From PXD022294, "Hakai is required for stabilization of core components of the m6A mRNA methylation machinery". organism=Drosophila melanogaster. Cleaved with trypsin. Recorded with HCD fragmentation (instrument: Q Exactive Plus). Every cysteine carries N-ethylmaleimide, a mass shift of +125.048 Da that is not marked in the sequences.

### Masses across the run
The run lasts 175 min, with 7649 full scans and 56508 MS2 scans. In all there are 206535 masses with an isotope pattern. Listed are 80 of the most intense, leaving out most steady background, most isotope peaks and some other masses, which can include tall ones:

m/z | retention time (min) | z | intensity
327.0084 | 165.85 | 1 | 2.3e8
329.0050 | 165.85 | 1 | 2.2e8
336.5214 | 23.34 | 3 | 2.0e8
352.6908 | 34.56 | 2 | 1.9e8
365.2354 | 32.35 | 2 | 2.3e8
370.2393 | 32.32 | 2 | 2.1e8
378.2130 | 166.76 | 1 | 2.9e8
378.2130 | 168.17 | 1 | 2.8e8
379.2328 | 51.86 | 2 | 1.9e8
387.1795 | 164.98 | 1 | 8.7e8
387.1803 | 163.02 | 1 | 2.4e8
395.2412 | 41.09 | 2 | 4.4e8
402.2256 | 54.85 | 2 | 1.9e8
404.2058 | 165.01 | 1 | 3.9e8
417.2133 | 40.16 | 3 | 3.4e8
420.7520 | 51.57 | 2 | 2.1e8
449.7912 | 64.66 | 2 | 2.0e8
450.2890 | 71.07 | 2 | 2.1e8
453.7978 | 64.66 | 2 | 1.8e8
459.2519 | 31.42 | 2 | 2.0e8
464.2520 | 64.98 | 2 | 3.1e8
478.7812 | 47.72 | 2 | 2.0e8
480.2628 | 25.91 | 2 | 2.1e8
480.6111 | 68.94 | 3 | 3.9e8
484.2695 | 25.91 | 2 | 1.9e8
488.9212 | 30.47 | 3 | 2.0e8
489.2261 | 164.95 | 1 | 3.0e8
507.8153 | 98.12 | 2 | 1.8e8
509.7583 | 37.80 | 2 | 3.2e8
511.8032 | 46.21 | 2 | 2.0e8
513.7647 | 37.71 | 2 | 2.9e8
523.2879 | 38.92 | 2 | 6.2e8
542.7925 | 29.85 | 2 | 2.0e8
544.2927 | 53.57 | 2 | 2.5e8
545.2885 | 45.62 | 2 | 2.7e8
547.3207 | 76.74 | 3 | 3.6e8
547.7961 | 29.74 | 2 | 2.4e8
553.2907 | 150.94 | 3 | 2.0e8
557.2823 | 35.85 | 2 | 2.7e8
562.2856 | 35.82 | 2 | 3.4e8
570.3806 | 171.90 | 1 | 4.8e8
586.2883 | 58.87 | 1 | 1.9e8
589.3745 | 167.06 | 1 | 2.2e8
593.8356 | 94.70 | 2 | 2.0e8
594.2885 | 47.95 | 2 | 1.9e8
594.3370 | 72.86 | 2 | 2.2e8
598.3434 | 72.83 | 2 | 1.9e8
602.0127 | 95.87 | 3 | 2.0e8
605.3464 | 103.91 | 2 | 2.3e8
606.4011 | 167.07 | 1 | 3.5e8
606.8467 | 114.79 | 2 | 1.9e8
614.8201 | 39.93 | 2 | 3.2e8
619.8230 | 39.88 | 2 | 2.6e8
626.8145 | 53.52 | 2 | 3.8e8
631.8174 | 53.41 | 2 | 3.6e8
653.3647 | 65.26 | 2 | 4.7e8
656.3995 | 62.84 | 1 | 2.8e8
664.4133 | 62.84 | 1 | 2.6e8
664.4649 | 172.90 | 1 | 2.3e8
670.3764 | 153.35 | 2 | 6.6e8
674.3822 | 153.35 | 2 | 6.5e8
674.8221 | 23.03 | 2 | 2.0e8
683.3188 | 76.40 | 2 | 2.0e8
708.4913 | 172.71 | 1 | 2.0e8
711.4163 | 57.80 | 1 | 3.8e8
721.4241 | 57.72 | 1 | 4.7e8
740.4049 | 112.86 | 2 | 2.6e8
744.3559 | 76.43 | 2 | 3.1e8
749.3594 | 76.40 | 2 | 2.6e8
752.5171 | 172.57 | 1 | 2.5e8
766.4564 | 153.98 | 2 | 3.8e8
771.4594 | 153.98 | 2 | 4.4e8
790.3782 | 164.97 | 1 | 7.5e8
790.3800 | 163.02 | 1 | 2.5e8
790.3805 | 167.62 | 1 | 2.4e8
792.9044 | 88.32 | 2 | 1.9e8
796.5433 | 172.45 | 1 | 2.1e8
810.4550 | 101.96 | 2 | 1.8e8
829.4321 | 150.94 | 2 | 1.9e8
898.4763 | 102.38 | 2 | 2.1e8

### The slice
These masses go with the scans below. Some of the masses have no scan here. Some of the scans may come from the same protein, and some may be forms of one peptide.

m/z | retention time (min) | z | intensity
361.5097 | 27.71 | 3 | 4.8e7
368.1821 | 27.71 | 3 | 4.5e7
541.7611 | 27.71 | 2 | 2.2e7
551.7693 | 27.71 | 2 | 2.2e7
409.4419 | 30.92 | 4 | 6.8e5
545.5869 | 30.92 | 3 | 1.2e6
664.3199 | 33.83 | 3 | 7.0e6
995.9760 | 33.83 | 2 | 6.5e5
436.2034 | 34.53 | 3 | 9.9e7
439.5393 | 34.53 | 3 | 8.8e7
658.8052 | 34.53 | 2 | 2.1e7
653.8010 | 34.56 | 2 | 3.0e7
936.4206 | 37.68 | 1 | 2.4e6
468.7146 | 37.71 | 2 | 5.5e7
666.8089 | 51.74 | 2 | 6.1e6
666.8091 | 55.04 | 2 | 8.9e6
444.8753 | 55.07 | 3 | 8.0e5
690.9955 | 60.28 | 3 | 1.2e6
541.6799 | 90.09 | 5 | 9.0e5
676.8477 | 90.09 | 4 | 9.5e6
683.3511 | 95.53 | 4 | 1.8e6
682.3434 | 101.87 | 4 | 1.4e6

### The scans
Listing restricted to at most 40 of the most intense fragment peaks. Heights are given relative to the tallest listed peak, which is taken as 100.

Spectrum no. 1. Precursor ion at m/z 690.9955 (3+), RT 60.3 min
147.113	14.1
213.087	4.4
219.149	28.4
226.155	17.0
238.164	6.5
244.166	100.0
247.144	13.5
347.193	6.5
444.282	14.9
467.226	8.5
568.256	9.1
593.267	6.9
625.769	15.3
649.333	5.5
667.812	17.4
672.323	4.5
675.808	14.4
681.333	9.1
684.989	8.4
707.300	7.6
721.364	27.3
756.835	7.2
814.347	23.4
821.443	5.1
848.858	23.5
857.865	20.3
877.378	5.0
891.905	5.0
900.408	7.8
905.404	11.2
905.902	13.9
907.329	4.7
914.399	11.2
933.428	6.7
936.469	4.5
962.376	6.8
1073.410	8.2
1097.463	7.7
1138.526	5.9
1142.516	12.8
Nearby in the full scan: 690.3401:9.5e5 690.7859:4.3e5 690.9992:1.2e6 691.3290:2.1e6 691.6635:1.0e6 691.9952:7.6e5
Call: FRDSSKPDSDDYVDSIPK (99%)
Source protein: ATP-dependent RNA helicase p62 (Rm62, P19109)
Ion assignments:
mz,ion
147.11,y1
213.09,int PD
226.16,y2-H2O
244.17,y2
444.28,y4
467.23,b8^2+
568.26,b10^2+
593.27,b5
625.77,b11^2+
675.81,y12^2+
684.99,prec-H2O^3+
707.30,b12^2+
721.36,b6
756.84,b13^2+
814.35,b14^2+
821.44,y7
848.86,b15-H2O^2+
857.87,b15^2+
905.40,b16-H2O^2+
905.90,b16-NH3^2+
914.40,b16^2+
936.47,y8
1138.53,y10

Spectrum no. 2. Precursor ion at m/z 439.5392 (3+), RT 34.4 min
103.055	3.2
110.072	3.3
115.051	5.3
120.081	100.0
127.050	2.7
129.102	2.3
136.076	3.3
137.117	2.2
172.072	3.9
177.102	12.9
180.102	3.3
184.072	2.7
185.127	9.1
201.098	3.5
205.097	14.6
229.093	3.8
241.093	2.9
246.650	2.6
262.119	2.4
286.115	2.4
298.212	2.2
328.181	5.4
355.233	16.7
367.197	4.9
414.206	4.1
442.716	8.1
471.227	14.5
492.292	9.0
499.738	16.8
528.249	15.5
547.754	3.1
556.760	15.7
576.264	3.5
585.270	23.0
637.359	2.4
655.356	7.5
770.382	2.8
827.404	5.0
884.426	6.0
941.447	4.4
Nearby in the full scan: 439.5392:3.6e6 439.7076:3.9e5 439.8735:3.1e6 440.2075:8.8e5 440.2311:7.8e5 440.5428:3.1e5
Call: FGGGGGGGDYHGIR(+10) (99%)
Source protein: ATP-dependent RNA helicase p62 (Rm62, P19109)
Ion assignments:
mz,ion
110.07,Imm-H
115.05,int GG
120.08,Imm-F
136.08,Imm-Y
172.07,int GGG
177.10,a2
185.13,y1
205.10,b2
229.09,int GGGG
246.65,y4^2+
262.12,b3
298.21,y2
328.18,y5^2+
355.23,y3
414.21,y7^2+
442.72,y8^2+
471.23,y9^2+
492.29,y4
499.74,y10^2+
528.25,y11^2+
547.75,y12-H2O^2+
556.76,y12^2+
576.26,y13-H2O^2+
585.27,y13^2+
655.36,y5
770.38,y6
827.40,y7
884.43,y8
941.45,y9

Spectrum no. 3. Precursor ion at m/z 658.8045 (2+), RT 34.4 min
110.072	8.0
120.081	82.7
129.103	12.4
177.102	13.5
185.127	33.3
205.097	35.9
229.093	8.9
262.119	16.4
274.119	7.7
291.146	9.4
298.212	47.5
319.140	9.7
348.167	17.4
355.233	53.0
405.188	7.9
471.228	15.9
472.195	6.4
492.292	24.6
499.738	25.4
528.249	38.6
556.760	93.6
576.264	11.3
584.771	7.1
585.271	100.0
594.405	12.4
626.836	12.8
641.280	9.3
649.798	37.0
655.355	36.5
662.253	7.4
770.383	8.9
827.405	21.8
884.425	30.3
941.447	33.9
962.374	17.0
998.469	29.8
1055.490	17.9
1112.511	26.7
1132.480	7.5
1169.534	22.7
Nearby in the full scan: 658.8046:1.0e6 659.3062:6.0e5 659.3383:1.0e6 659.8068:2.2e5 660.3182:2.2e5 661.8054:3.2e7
The same neutral mass as scan 2, at another charge and at about the same time. Shared peaks include scan 2's y7, y8, y9, y9^2+, y10^2+, y11^2+, y12^2+ and y13^2+.
Call: FGGGGGGGDYHGIR(+10) (99%)
Source protein: ATP-dependent RNA helicase p62 (Rm62, P19109)
Ion assignments:
mz,ion
110.07,Imm-H
120.08,Imm-F
177.10,a2
185.13,y1
205.10,b2
229.09,int GGGG
262.12,b3
291.15,a4
298.21,y2
319.14,b4
355.23,y3
471.23,y9^2+
472.20,b7-H2O
492.29,y4
499.74,y10^2+
528.25,y11^2+
556.76,y12^2+
576.26,y13-H2O^2+
585.27,y13^2+
649.80,prec-H2O^2+
655.36,y5
662.25,b9
770.38,y6
827.41,y7
884.43,y8
941.45,y9
962.37,b11
998.47,y10
1055.49,y11
1112.51,y12
1132.48,b13
1169.53,y13

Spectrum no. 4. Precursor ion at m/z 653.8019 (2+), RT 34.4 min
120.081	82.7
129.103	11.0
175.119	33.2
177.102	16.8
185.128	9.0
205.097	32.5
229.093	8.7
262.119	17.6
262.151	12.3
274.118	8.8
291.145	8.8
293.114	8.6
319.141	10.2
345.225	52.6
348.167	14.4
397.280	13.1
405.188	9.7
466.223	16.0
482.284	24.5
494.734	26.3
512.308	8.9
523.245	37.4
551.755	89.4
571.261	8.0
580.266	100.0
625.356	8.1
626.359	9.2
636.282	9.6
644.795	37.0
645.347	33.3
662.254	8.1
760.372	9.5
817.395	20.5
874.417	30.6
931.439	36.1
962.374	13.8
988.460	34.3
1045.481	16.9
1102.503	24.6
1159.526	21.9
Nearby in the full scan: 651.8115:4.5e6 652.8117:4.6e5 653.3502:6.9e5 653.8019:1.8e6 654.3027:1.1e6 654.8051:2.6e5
Relative to scan 3, this peptide measures about 10.01 Da lighter. Recurring here: that scan's b2, b3, b4, b9 and b11. Moved by the same mass: scan 3's y1 to 175.12, y3 to 345.23, y4 to 482.28, y5 to 645.35, y6 to 760.37.
Call: FGGGGGGGDYHGIR (99%)
Source protein: ATP-dependent RNA helicase p62 (Rm62, P19109)
Ion assignments:
mz,ion
120.08,Imm-F
175.12,y1
177.10,a2
205.10,b2
229.09,int GGGG
262.12,b3
291.15,a4
319.14,b4
345.23,y3
466.22,y9^2+
482.28,y4
494.73,y10^2+
523.25,y11^2+
551.76,y12^2+
571.26,y13-H2O^2+
580.27,y13^2+
644.80,prec-H2O^2+
645.35,y5
662.25,b9
760.37,y6
817.40,y7
874.42,y8
931.44,y9
962.37,b11
988.46,y10
1045.48,y11
1102.50,y12
1159.53,y13

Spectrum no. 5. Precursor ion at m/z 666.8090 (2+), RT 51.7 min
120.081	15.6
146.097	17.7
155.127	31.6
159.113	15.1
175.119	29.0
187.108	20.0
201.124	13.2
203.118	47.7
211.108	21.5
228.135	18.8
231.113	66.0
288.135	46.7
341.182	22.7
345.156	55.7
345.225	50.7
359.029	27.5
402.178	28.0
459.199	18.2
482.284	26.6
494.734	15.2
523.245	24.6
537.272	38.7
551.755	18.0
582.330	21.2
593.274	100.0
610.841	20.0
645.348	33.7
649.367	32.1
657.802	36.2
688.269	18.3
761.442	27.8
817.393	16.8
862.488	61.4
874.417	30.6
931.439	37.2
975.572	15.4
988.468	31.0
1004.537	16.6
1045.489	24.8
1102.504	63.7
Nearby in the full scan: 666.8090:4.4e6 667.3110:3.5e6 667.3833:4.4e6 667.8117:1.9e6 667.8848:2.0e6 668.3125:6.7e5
Against scan 4, the neutral mass is about 26.01 Da heavier. Shared peaks include that scan's y8, y9, y10, y10^2+, y11, y11^2+, y12 and y12^2+. Moved by the same mass: that scan's b2 to 231.11, b3 to 288.14, b4 to 345.16, b9 to 688.27.
Call: (+26)-FGGGGGGGDYHGIR (70%) / something unlisted (30%)
Source protein: ATP-dependent RNA helicase p62 (Rm62, P19109), if the peptide is right
Ion assignments:
mz,ion
120.08,Imm-F
146.10,a1
175.12,y1
203.12,a2
231.11,b2
288.14,b3
345.16,b4
345.23,y3
402.18,b5
459.20,b6
482.28,y4
494.73,y10^2+
523.25,y11^2+
551.76,y12^2+
645.35,y5
657.80,prec-H2O^2+
688.27,b9
817.39,y7
874.42,y8
931.44,y9
988.47,y10
1045.49,y11
1102.50,y12

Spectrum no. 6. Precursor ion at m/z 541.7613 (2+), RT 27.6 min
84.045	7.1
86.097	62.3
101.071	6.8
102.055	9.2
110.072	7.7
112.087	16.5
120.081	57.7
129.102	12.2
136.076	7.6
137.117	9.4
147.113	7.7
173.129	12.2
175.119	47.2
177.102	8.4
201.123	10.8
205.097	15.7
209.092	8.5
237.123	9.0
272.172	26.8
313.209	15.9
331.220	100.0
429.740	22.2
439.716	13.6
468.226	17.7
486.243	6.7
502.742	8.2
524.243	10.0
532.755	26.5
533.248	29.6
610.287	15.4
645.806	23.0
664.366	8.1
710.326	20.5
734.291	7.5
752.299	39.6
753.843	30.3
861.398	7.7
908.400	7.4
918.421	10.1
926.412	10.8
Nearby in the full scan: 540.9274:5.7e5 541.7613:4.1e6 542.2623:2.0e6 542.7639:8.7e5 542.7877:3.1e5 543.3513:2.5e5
Call: FGGGGGFGDRR (90%)
Source protein: ATP-dependent RNA helicase p62 (Rm62, P19109)
Ion assignments:
mz,ion
112.09,Imm-R-NH3
120.08,Imm-F
175.12,y1
177.10,a2
205.10,b2
313.21,y2-H2O
331.22,y2
439.72,y9^2+
468.23,y10^2+
486.24,y4-NH3
532.76,prec-H2O^2+
533.25,prec-NH3^2+
734.29,b9-H2O
752.30,b9
861.40,y9-NH3
908.40,b10
918.42,y10-NH3

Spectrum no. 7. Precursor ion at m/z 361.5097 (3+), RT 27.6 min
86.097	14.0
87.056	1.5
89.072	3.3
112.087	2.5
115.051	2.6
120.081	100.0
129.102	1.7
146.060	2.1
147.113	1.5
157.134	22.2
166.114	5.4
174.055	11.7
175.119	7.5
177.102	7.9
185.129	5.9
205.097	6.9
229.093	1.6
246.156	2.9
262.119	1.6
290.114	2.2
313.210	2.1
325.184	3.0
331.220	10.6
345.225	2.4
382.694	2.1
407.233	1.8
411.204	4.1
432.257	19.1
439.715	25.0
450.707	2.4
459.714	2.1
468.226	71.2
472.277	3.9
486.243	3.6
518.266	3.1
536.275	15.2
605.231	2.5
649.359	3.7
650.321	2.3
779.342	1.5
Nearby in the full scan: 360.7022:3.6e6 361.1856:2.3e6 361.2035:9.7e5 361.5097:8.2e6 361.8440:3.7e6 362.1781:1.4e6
The same neutral mass as scan 6, in a different charge state and at about the same time. The peaks in common include that scan's b2, y1, y2, y9^2+ and y10^2+.
Call: FGGGGGFGDRR (99%)
Source protein: ATP-dependent RNA helicase p62 (Rm62, P19109)
Ion assignments:
mz,ion
87.06,int GG-CO
112.09,Imm-R-NH3
115.05,int GG
120.08,Imm-F
166.11,y2^2+
175.12,y1
177.10,a2
205.10,b2
229.09,int GGGG
262.12,b3
313.21,y2-H2O
331.22,y2
382.69,y7^2+
411.20,y8^2+
439.72,y9^2+
459.71,y10-NH3^2+
468.23,y10^2+
486.24,y4-NH3

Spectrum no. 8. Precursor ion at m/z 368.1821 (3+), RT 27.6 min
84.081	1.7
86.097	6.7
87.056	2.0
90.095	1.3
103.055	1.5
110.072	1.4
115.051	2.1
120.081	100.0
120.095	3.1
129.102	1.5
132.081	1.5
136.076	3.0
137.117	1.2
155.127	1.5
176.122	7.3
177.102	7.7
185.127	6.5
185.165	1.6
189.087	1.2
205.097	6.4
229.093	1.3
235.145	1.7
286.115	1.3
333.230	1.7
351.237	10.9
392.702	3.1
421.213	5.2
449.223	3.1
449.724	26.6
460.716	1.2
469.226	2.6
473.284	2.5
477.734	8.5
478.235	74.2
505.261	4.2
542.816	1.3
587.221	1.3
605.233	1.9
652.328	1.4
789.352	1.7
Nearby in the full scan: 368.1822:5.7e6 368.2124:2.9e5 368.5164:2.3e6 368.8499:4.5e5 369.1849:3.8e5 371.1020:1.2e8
Relative to scan 6, this peptide measures about 20.02 Da heavier. Recurring here: scan 6's b2. Moved by the same mass, divided by the ion's charge: scan 6's y2 to 351.24, y9^2+ to 449.72, y10^2+ to 478.24.
Call: FGGGGGFGDR(+10)R(+10) (99%)
Source protein: ATP-dependent RNA helicase p62 (Rm62, P19109)
Ion assignments:
mz,ion
87.06,int GG-CO
115.05,int GG
120.08,Imm-F
176.12,y2^2+
177.10,a2
185.13,y1
205.10,b2
229.09,int GGGG
351.24,y2
392.70,y7^2+
421.21,y8^2+
449.72,y9^2+
469.23,y10-H2O^2+
478.24,y10^2+

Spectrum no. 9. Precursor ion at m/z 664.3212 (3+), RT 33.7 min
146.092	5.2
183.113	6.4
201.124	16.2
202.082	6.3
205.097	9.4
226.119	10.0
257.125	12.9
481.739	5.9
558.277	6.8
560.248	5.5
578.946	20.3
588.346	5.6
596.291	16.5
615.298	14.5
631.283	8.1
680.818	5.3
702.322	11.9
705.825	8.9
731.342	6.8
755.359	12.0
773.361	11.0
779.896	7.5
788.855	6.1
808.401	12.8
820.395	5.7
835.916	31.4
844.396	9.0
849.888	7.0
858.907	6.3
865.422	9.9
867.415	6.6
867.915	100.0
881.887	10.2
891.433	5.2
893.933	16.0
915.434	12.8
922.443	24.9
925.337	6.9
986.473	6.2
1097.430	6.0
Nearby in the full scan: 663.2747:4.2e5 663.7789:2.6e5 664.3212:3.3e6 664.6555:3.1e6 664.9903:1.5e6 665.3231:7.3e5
Compared with scan 4, this peptide measures about 684.35 Da heavier. The peaks in common include that scan's b2. Moved by the same mass, divided by the ion's charge: that scan's y9^2+ to 808.40 (y15^2+ here), y11^2+ to 865.42 (y17^2+ here), y12^2+ to 893.93 (y18^2+ here), y13^2+ to 922.44 (y19^2+ here).
Call: FGGGGGGGDYHGIRN(deam)GRVEK (85%) / something unlisted (15%)
Source protein: ATP-dependent RNA helicase p62 (Rm62, P19109)
Ion assignments:
mz,ion
205.10,b2
588.35,y5
596.29,y18^3+
615.30,y19^3+
779.90,y14^2+
808.40,y15^2+
849.89,b18-NH3^2+
865.42,y17^2+
893.93,y18^2+
922.44,y19^2+

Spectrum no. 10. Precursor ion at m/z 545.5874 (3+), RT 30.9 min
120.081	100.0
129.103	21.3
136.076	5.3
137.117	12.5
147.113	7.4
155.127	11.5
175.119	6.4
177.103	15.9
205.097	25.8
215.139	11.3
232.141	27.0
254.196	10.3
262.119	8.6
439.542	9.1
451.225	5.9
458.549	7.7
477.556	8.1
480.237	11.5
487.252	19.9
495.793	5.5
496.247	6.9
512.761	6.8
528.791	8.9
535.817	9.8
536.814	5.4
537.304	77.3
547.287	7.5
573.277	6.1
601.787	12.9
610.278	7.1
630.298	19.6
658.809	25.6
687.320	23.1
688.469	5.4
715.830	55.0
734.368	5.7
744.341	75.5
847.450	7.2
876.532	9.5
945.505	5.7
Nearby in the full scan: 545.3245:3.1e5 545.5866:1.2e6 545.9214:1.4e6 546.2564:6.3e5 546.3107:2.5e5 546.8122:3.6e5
Against scan 9, the neutral mass is about 356.20 Da lighter. Recurring here: that scan's b2. Moved by the same mass, divided by the ion's charge: that scan's y5 to 232.14 (y2 here), y14^2+ to 601.79 (y11^2+ here), y15^2+ to 630.30 (y12^2+ here), y17^2+ to 687.32 (y14^2+ here), y18^2+ to 715.83 (y15^2+ here).
Call: FGGGGGGGDYHGIRN(deam)GR (98%)
Source protein: ATP-dependent RNA helicase p62 (Rm62, P19109)
Ion assignments:
mz,ion
120.08,Imm-F
136.08,Imm-Y
175.12,y1
177.10,a2
205.10,b2
232.14,y2
262.12,b3
458.55,y14^3+
477.56,y15^3+
487.25,y8^2+
573.28,y10^2+
601.79,y11^2+
630.30,y12^2+
658.81,y13^2+
687.32,y14^2+
715.83,y15^2+
744.34,y16^2+

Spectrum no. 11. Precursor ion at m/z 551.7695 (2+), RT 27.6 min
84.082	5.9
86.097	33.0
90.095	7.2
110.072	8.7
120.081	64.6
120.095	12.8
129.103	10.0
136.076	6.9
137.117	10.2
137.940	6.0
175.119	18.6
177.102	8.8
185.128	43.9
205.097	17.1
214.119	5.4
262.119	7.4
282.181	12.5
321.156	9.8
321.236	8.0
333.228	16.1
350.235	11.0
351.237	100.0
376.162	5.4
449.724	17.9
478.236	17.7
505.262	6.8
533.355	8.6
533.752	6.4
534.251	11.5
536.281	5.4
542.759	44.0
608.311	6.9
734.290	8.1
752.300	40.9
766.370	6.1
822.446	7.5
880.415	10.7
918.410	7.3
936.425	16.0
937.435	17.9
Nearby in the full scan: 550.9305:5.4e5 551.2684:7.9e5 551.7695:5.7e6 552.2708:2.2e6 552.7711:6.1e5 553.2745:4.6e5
Same neutral mass as scan 8, in a different charge state and at about the same time. The peaks in common include scan 8's b2, y1, y2, y9^2+ and y10^2+.
Call: FGGGGGFGDR(+10)R(+10) (99%)
Source protein: ATP-dependent RNA helicase p62 (Rm62, P19109)
Ion assignments:
mz,ion
120.08,Imm-F
177.10,a2
185.13,y1
205.10,b2
262.12,b3
333.23,y2-H2O
351.24,y2
376.16,b5
449.72,y9^2+
478.24,y10^2+
542.76,prec-H2O^2+
734.29,b9-H2O
752.30,b9
918.41,b10

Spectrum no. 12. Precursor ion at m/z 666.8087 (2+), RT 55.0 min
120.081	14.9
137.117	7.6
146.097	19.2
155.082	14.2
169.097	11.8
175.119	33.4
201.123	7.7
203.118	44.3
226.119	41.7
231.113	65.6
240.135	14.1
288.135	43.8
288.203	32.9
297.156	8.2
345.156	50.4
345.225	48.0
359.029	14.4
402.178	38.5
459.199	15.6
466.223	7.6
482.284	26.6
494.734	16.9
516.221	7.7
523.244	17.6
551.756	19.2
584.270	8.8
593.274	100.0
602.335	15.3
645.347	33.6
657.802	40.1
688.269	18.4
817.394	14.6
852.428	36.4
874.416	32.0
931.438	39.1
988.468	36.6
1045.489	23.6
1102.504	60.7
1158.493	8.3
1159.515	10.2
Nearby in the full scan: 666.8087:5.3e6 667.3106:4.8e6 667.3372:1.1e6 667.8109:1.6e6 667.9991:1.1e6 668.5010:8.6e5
Relative to scan 4, the neutral mass is about 26.01 Da heavier. Shared peaks include that scan's y9^2+, y10, y10^2+, y11, y11^2+, y12, y12^2+ and y13. Shifted by that mass: scan 4's b2 to 231.11, b3 to 288.14, b4 to 345.16, b9 to 688.27.
Call: (+26)-FGGGGGGGDYHGIR (90%)
Source protein: ATP-dependent RNA helicase p62 (Rm62, P19109)
Ion assignments:
mz,ion
120.08,Imm-F
146.10,a1
175.12,y1
203.12,a2
231.11,b2
288.14,b3
288.20,y2
345.16,b4
345.23,y3
402.18,b5
459.20,b6
466.22,y9^2+
482.28,y4
494.73,y10^2+
516.22,b7
523.24,y11^2+
551.76,y12^2+
645.35,y5
657.80,prec-H2O^2+
688.27,b9
817.39,y7
874.42,y8
931.44,y9
988.47,y10
1045.49,y11
1102.50,y12
1158.49,b13
1159.52,y13

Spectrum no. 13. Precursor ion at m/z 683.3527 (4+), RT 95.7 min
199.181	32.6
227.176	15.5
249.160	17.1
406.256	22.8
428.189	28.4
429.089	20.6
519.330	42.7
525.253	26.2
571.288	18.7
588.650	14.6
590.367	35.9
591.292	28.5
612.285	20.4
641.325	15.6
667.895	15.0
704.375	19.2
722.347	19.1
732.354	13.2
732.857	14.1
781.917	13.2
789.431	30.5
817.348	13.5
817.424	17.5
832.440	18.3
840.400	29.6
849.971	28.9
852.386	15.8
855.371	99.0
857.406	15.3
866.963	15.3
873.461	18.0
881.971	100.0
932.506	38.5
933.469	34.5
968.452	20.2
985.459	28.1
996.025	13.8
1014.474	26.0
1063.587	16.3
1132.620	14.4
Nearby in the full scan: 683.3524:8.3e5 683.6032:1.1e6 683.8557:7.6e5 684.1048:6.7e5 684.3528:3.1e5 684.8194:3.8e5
Call: (+26)-RGGGGGGSQDLPM(ox)RPVDFSNLAPFKK (30%) / something unlisted (70%)
Source protein: ATP-dependent RNA helicase p62 (Rm62, P19109), if the peptide is right
Ion assignments:
mz,ion
428.19,b10^2+
519.33,y4
525.25,b7
590.37,y5
612.29,b8
840.40,b17^2+
849.97,y15-CH4SO^2+
855.37,b10
873.46,y15-NH3^2+
881.97,y15^2+
968.45,b11
996.03,y17^2+
1014.47,b20^2+

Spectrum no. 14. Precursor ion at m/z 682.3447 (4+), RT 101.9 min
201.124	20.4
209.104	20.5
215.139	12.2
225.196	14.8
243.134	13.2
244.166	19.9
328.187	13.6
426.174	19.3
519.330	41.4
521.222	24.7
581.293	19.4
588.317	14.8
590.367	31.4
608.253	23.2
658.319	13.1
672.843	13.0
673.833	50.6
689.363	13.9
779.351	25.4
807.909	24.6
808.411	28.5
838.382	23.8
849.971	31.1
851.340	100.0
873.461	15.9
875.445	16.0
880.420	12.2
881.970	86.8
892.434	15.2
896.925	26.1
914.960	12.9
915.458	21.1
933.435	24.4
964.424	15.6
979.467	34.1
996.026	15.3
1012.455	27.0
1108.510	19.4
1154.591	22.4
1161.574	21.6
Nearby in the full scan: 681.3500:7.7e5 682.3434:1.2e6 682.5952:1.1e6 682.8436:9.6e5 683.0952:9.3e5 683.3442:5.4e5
Call: not identified

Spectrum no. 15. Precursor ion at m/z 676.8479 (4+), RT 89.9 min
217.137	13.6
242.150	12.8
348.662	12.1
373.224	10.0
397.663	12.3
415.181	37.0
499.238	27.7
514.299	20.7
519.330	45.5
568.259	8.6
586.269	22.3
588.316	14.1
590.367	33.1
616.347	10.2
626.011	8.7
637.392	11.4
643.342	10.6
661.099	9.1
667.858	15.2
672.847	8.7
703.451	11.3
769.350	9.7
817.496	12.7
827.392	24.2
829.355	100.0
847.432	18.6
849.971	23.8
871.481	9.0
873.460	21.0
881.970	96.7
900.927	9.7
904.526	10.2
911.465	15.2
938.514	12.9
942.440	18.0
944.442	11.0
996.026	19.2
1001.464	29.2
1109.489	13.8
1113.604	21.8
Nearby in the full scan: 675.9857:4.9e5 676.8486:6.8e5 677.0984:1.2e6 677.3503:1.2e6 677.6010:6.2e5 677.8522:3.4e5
Call: RGGGGGGSQDLPM(ox)RPVDFSNLAPFKK (90%)
Source protein: ATP-dependent RNA helicase p62 (Rm62, P19109)
Ion assignments:
mz,ion
348.66,b9-H2O^2+
373.22,int PFK
415.18,b10^2+
499.24,b7
519.33,y4
568.26,b8-H2O
586.27,b8
588.32,y15^3+
590.37,y5
626.01,y16^3+
703.45,y6
817.50,y7
827.39,b17^2+
829.36,b10
849.97,y15-CH4SO^2+
873.46,y15-NH3^2+
881.97,y15^2+
900.93,b18^2+
904.53,y8
938.51,y16^2+
942.44,b11
944.44,b19^2+
996.03,y17^2+
1001.46,b20^2+

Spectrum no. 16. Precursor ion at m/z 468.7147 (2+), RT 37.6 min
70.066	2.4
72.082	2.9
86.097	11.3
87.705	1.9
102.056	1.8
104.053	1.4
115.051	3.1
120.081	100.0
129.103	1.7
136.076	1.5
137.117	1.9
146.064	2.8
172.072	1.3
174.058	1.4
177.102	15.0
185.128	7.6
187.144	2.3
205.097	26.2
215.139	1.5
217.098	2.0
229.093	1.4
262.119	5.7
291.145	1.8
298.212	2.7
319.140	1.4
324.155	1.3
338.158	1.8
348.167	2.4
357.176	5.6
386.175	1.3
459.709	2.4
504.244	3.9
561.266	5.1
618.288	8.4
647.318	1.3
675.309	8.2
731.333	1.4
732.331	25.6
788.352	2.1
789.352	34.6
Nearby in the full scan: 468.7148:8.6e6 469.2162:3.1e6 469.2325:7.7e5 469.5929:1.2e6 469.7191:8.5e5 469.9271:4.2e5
Relative to scan 11, this peptide measures about 166.11 Da lighter. Shared peaks include that scan's b2, b3 and y1.
Call: FGGGGGFGDR(+10) (99%)
Source protein: ATP-dependent RNA helicase p62 (Rm62, P19109)
Ion assignments:
mz,ion
115.05,int GG
120.08,Imm-F
172.07,int GGG
177.10,a2
185.13,y1
205.10,b2
229.09,int GGGG
262.12,b3
291.15,a4
319.14,b4
338.16,y7^2+
357.18,y3
386.18,y9-H2O^2+
459.71,prec-H2O^2+
504.24,y4
561.27,y5
618.29,y6
675.31,y7
732.33,y8
789.35,y9

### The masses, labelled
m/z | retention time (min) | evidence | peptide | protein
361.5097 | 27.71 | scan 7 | FGGGGGFGDRR | Rm62
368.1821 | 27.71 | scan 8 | FGGGGGFGDR(+10)R(+10) | Rm62
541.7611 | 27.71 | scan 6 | FGGGGGFGDRR | Rm62
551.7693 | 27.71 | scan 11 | FGGGGGFGDR(+10)R(+10) | Rm62
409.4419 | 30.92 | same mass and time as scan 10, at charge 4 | FGGGGGGGDYHGIRN(deam)GR | Rm62
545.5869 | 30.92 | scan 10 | FGGGGGGGDYHGIRN(deam)GR | Rm62
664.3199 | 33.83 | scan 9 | FGGGGGGGDYHGIRN(deam)GRVEK | Rm62
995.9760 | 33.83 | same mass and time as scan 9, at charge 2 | FGGGGGGGDYHGIRN(deam)GRVEK | Rm62
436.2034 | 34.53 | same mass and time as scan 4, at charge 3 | FGGGGGGGDYHGIR | Rm62
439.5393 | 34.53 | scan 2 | FGGGGGGGDYHGIR(+10) | Rm62
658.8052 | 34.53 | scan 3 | FGGGGGGGDYHGIR(+10) | Rm62
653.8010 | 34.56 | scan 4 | FGGGGGGGDYHGIR | Rm62
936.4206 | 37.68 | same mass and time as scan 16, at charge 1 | FGGGGGFGDR(+10) | Rm62
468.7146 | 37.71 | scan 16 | FGGGGGFGDR(+10) | Rm62
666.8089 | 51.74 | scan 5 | (+26)-FGGGGGGGDYHGIR (uncertain) | Rm62, if the peptide is right
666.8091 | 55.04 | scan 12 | (+26)-FGGGGGGGDYHGIR | Rm62
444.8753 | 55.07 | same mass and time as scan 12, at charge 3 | (+26)-FGGGGGGGDYHGIR | Rm62
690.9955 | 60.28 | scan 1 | FRDSSKPDSDDYVDSIPK | Rm62
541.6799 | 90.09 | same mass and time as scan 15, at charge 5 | RGGGGGGSQDLPM(ox)RPVDFSNLAPFKK | Rm62
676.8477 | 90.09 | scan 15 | RGGGGGGSQDLPM(ox)RPVDFSNLAPFKK | Rm62
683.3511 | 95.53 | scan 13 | (+26)-RGGGGGGSQDLPM(ox)RPVDFSNLAPFKK (only a guess) | Rm62, if the peptide is right
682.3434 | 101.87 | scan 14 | not assigned | -

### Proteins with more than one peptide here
- Scans 1, 2, 3, 4, 6, 7, 8, 9, 10, 11, 12, 15 and 16: 7 peptides of ATP-dependent RNA helicase p62 (Rm62, P19109). These scans cover residues 100-117, 179-198 and 209-244 of its 719 residues. Scans 5 and 13 may belong here too.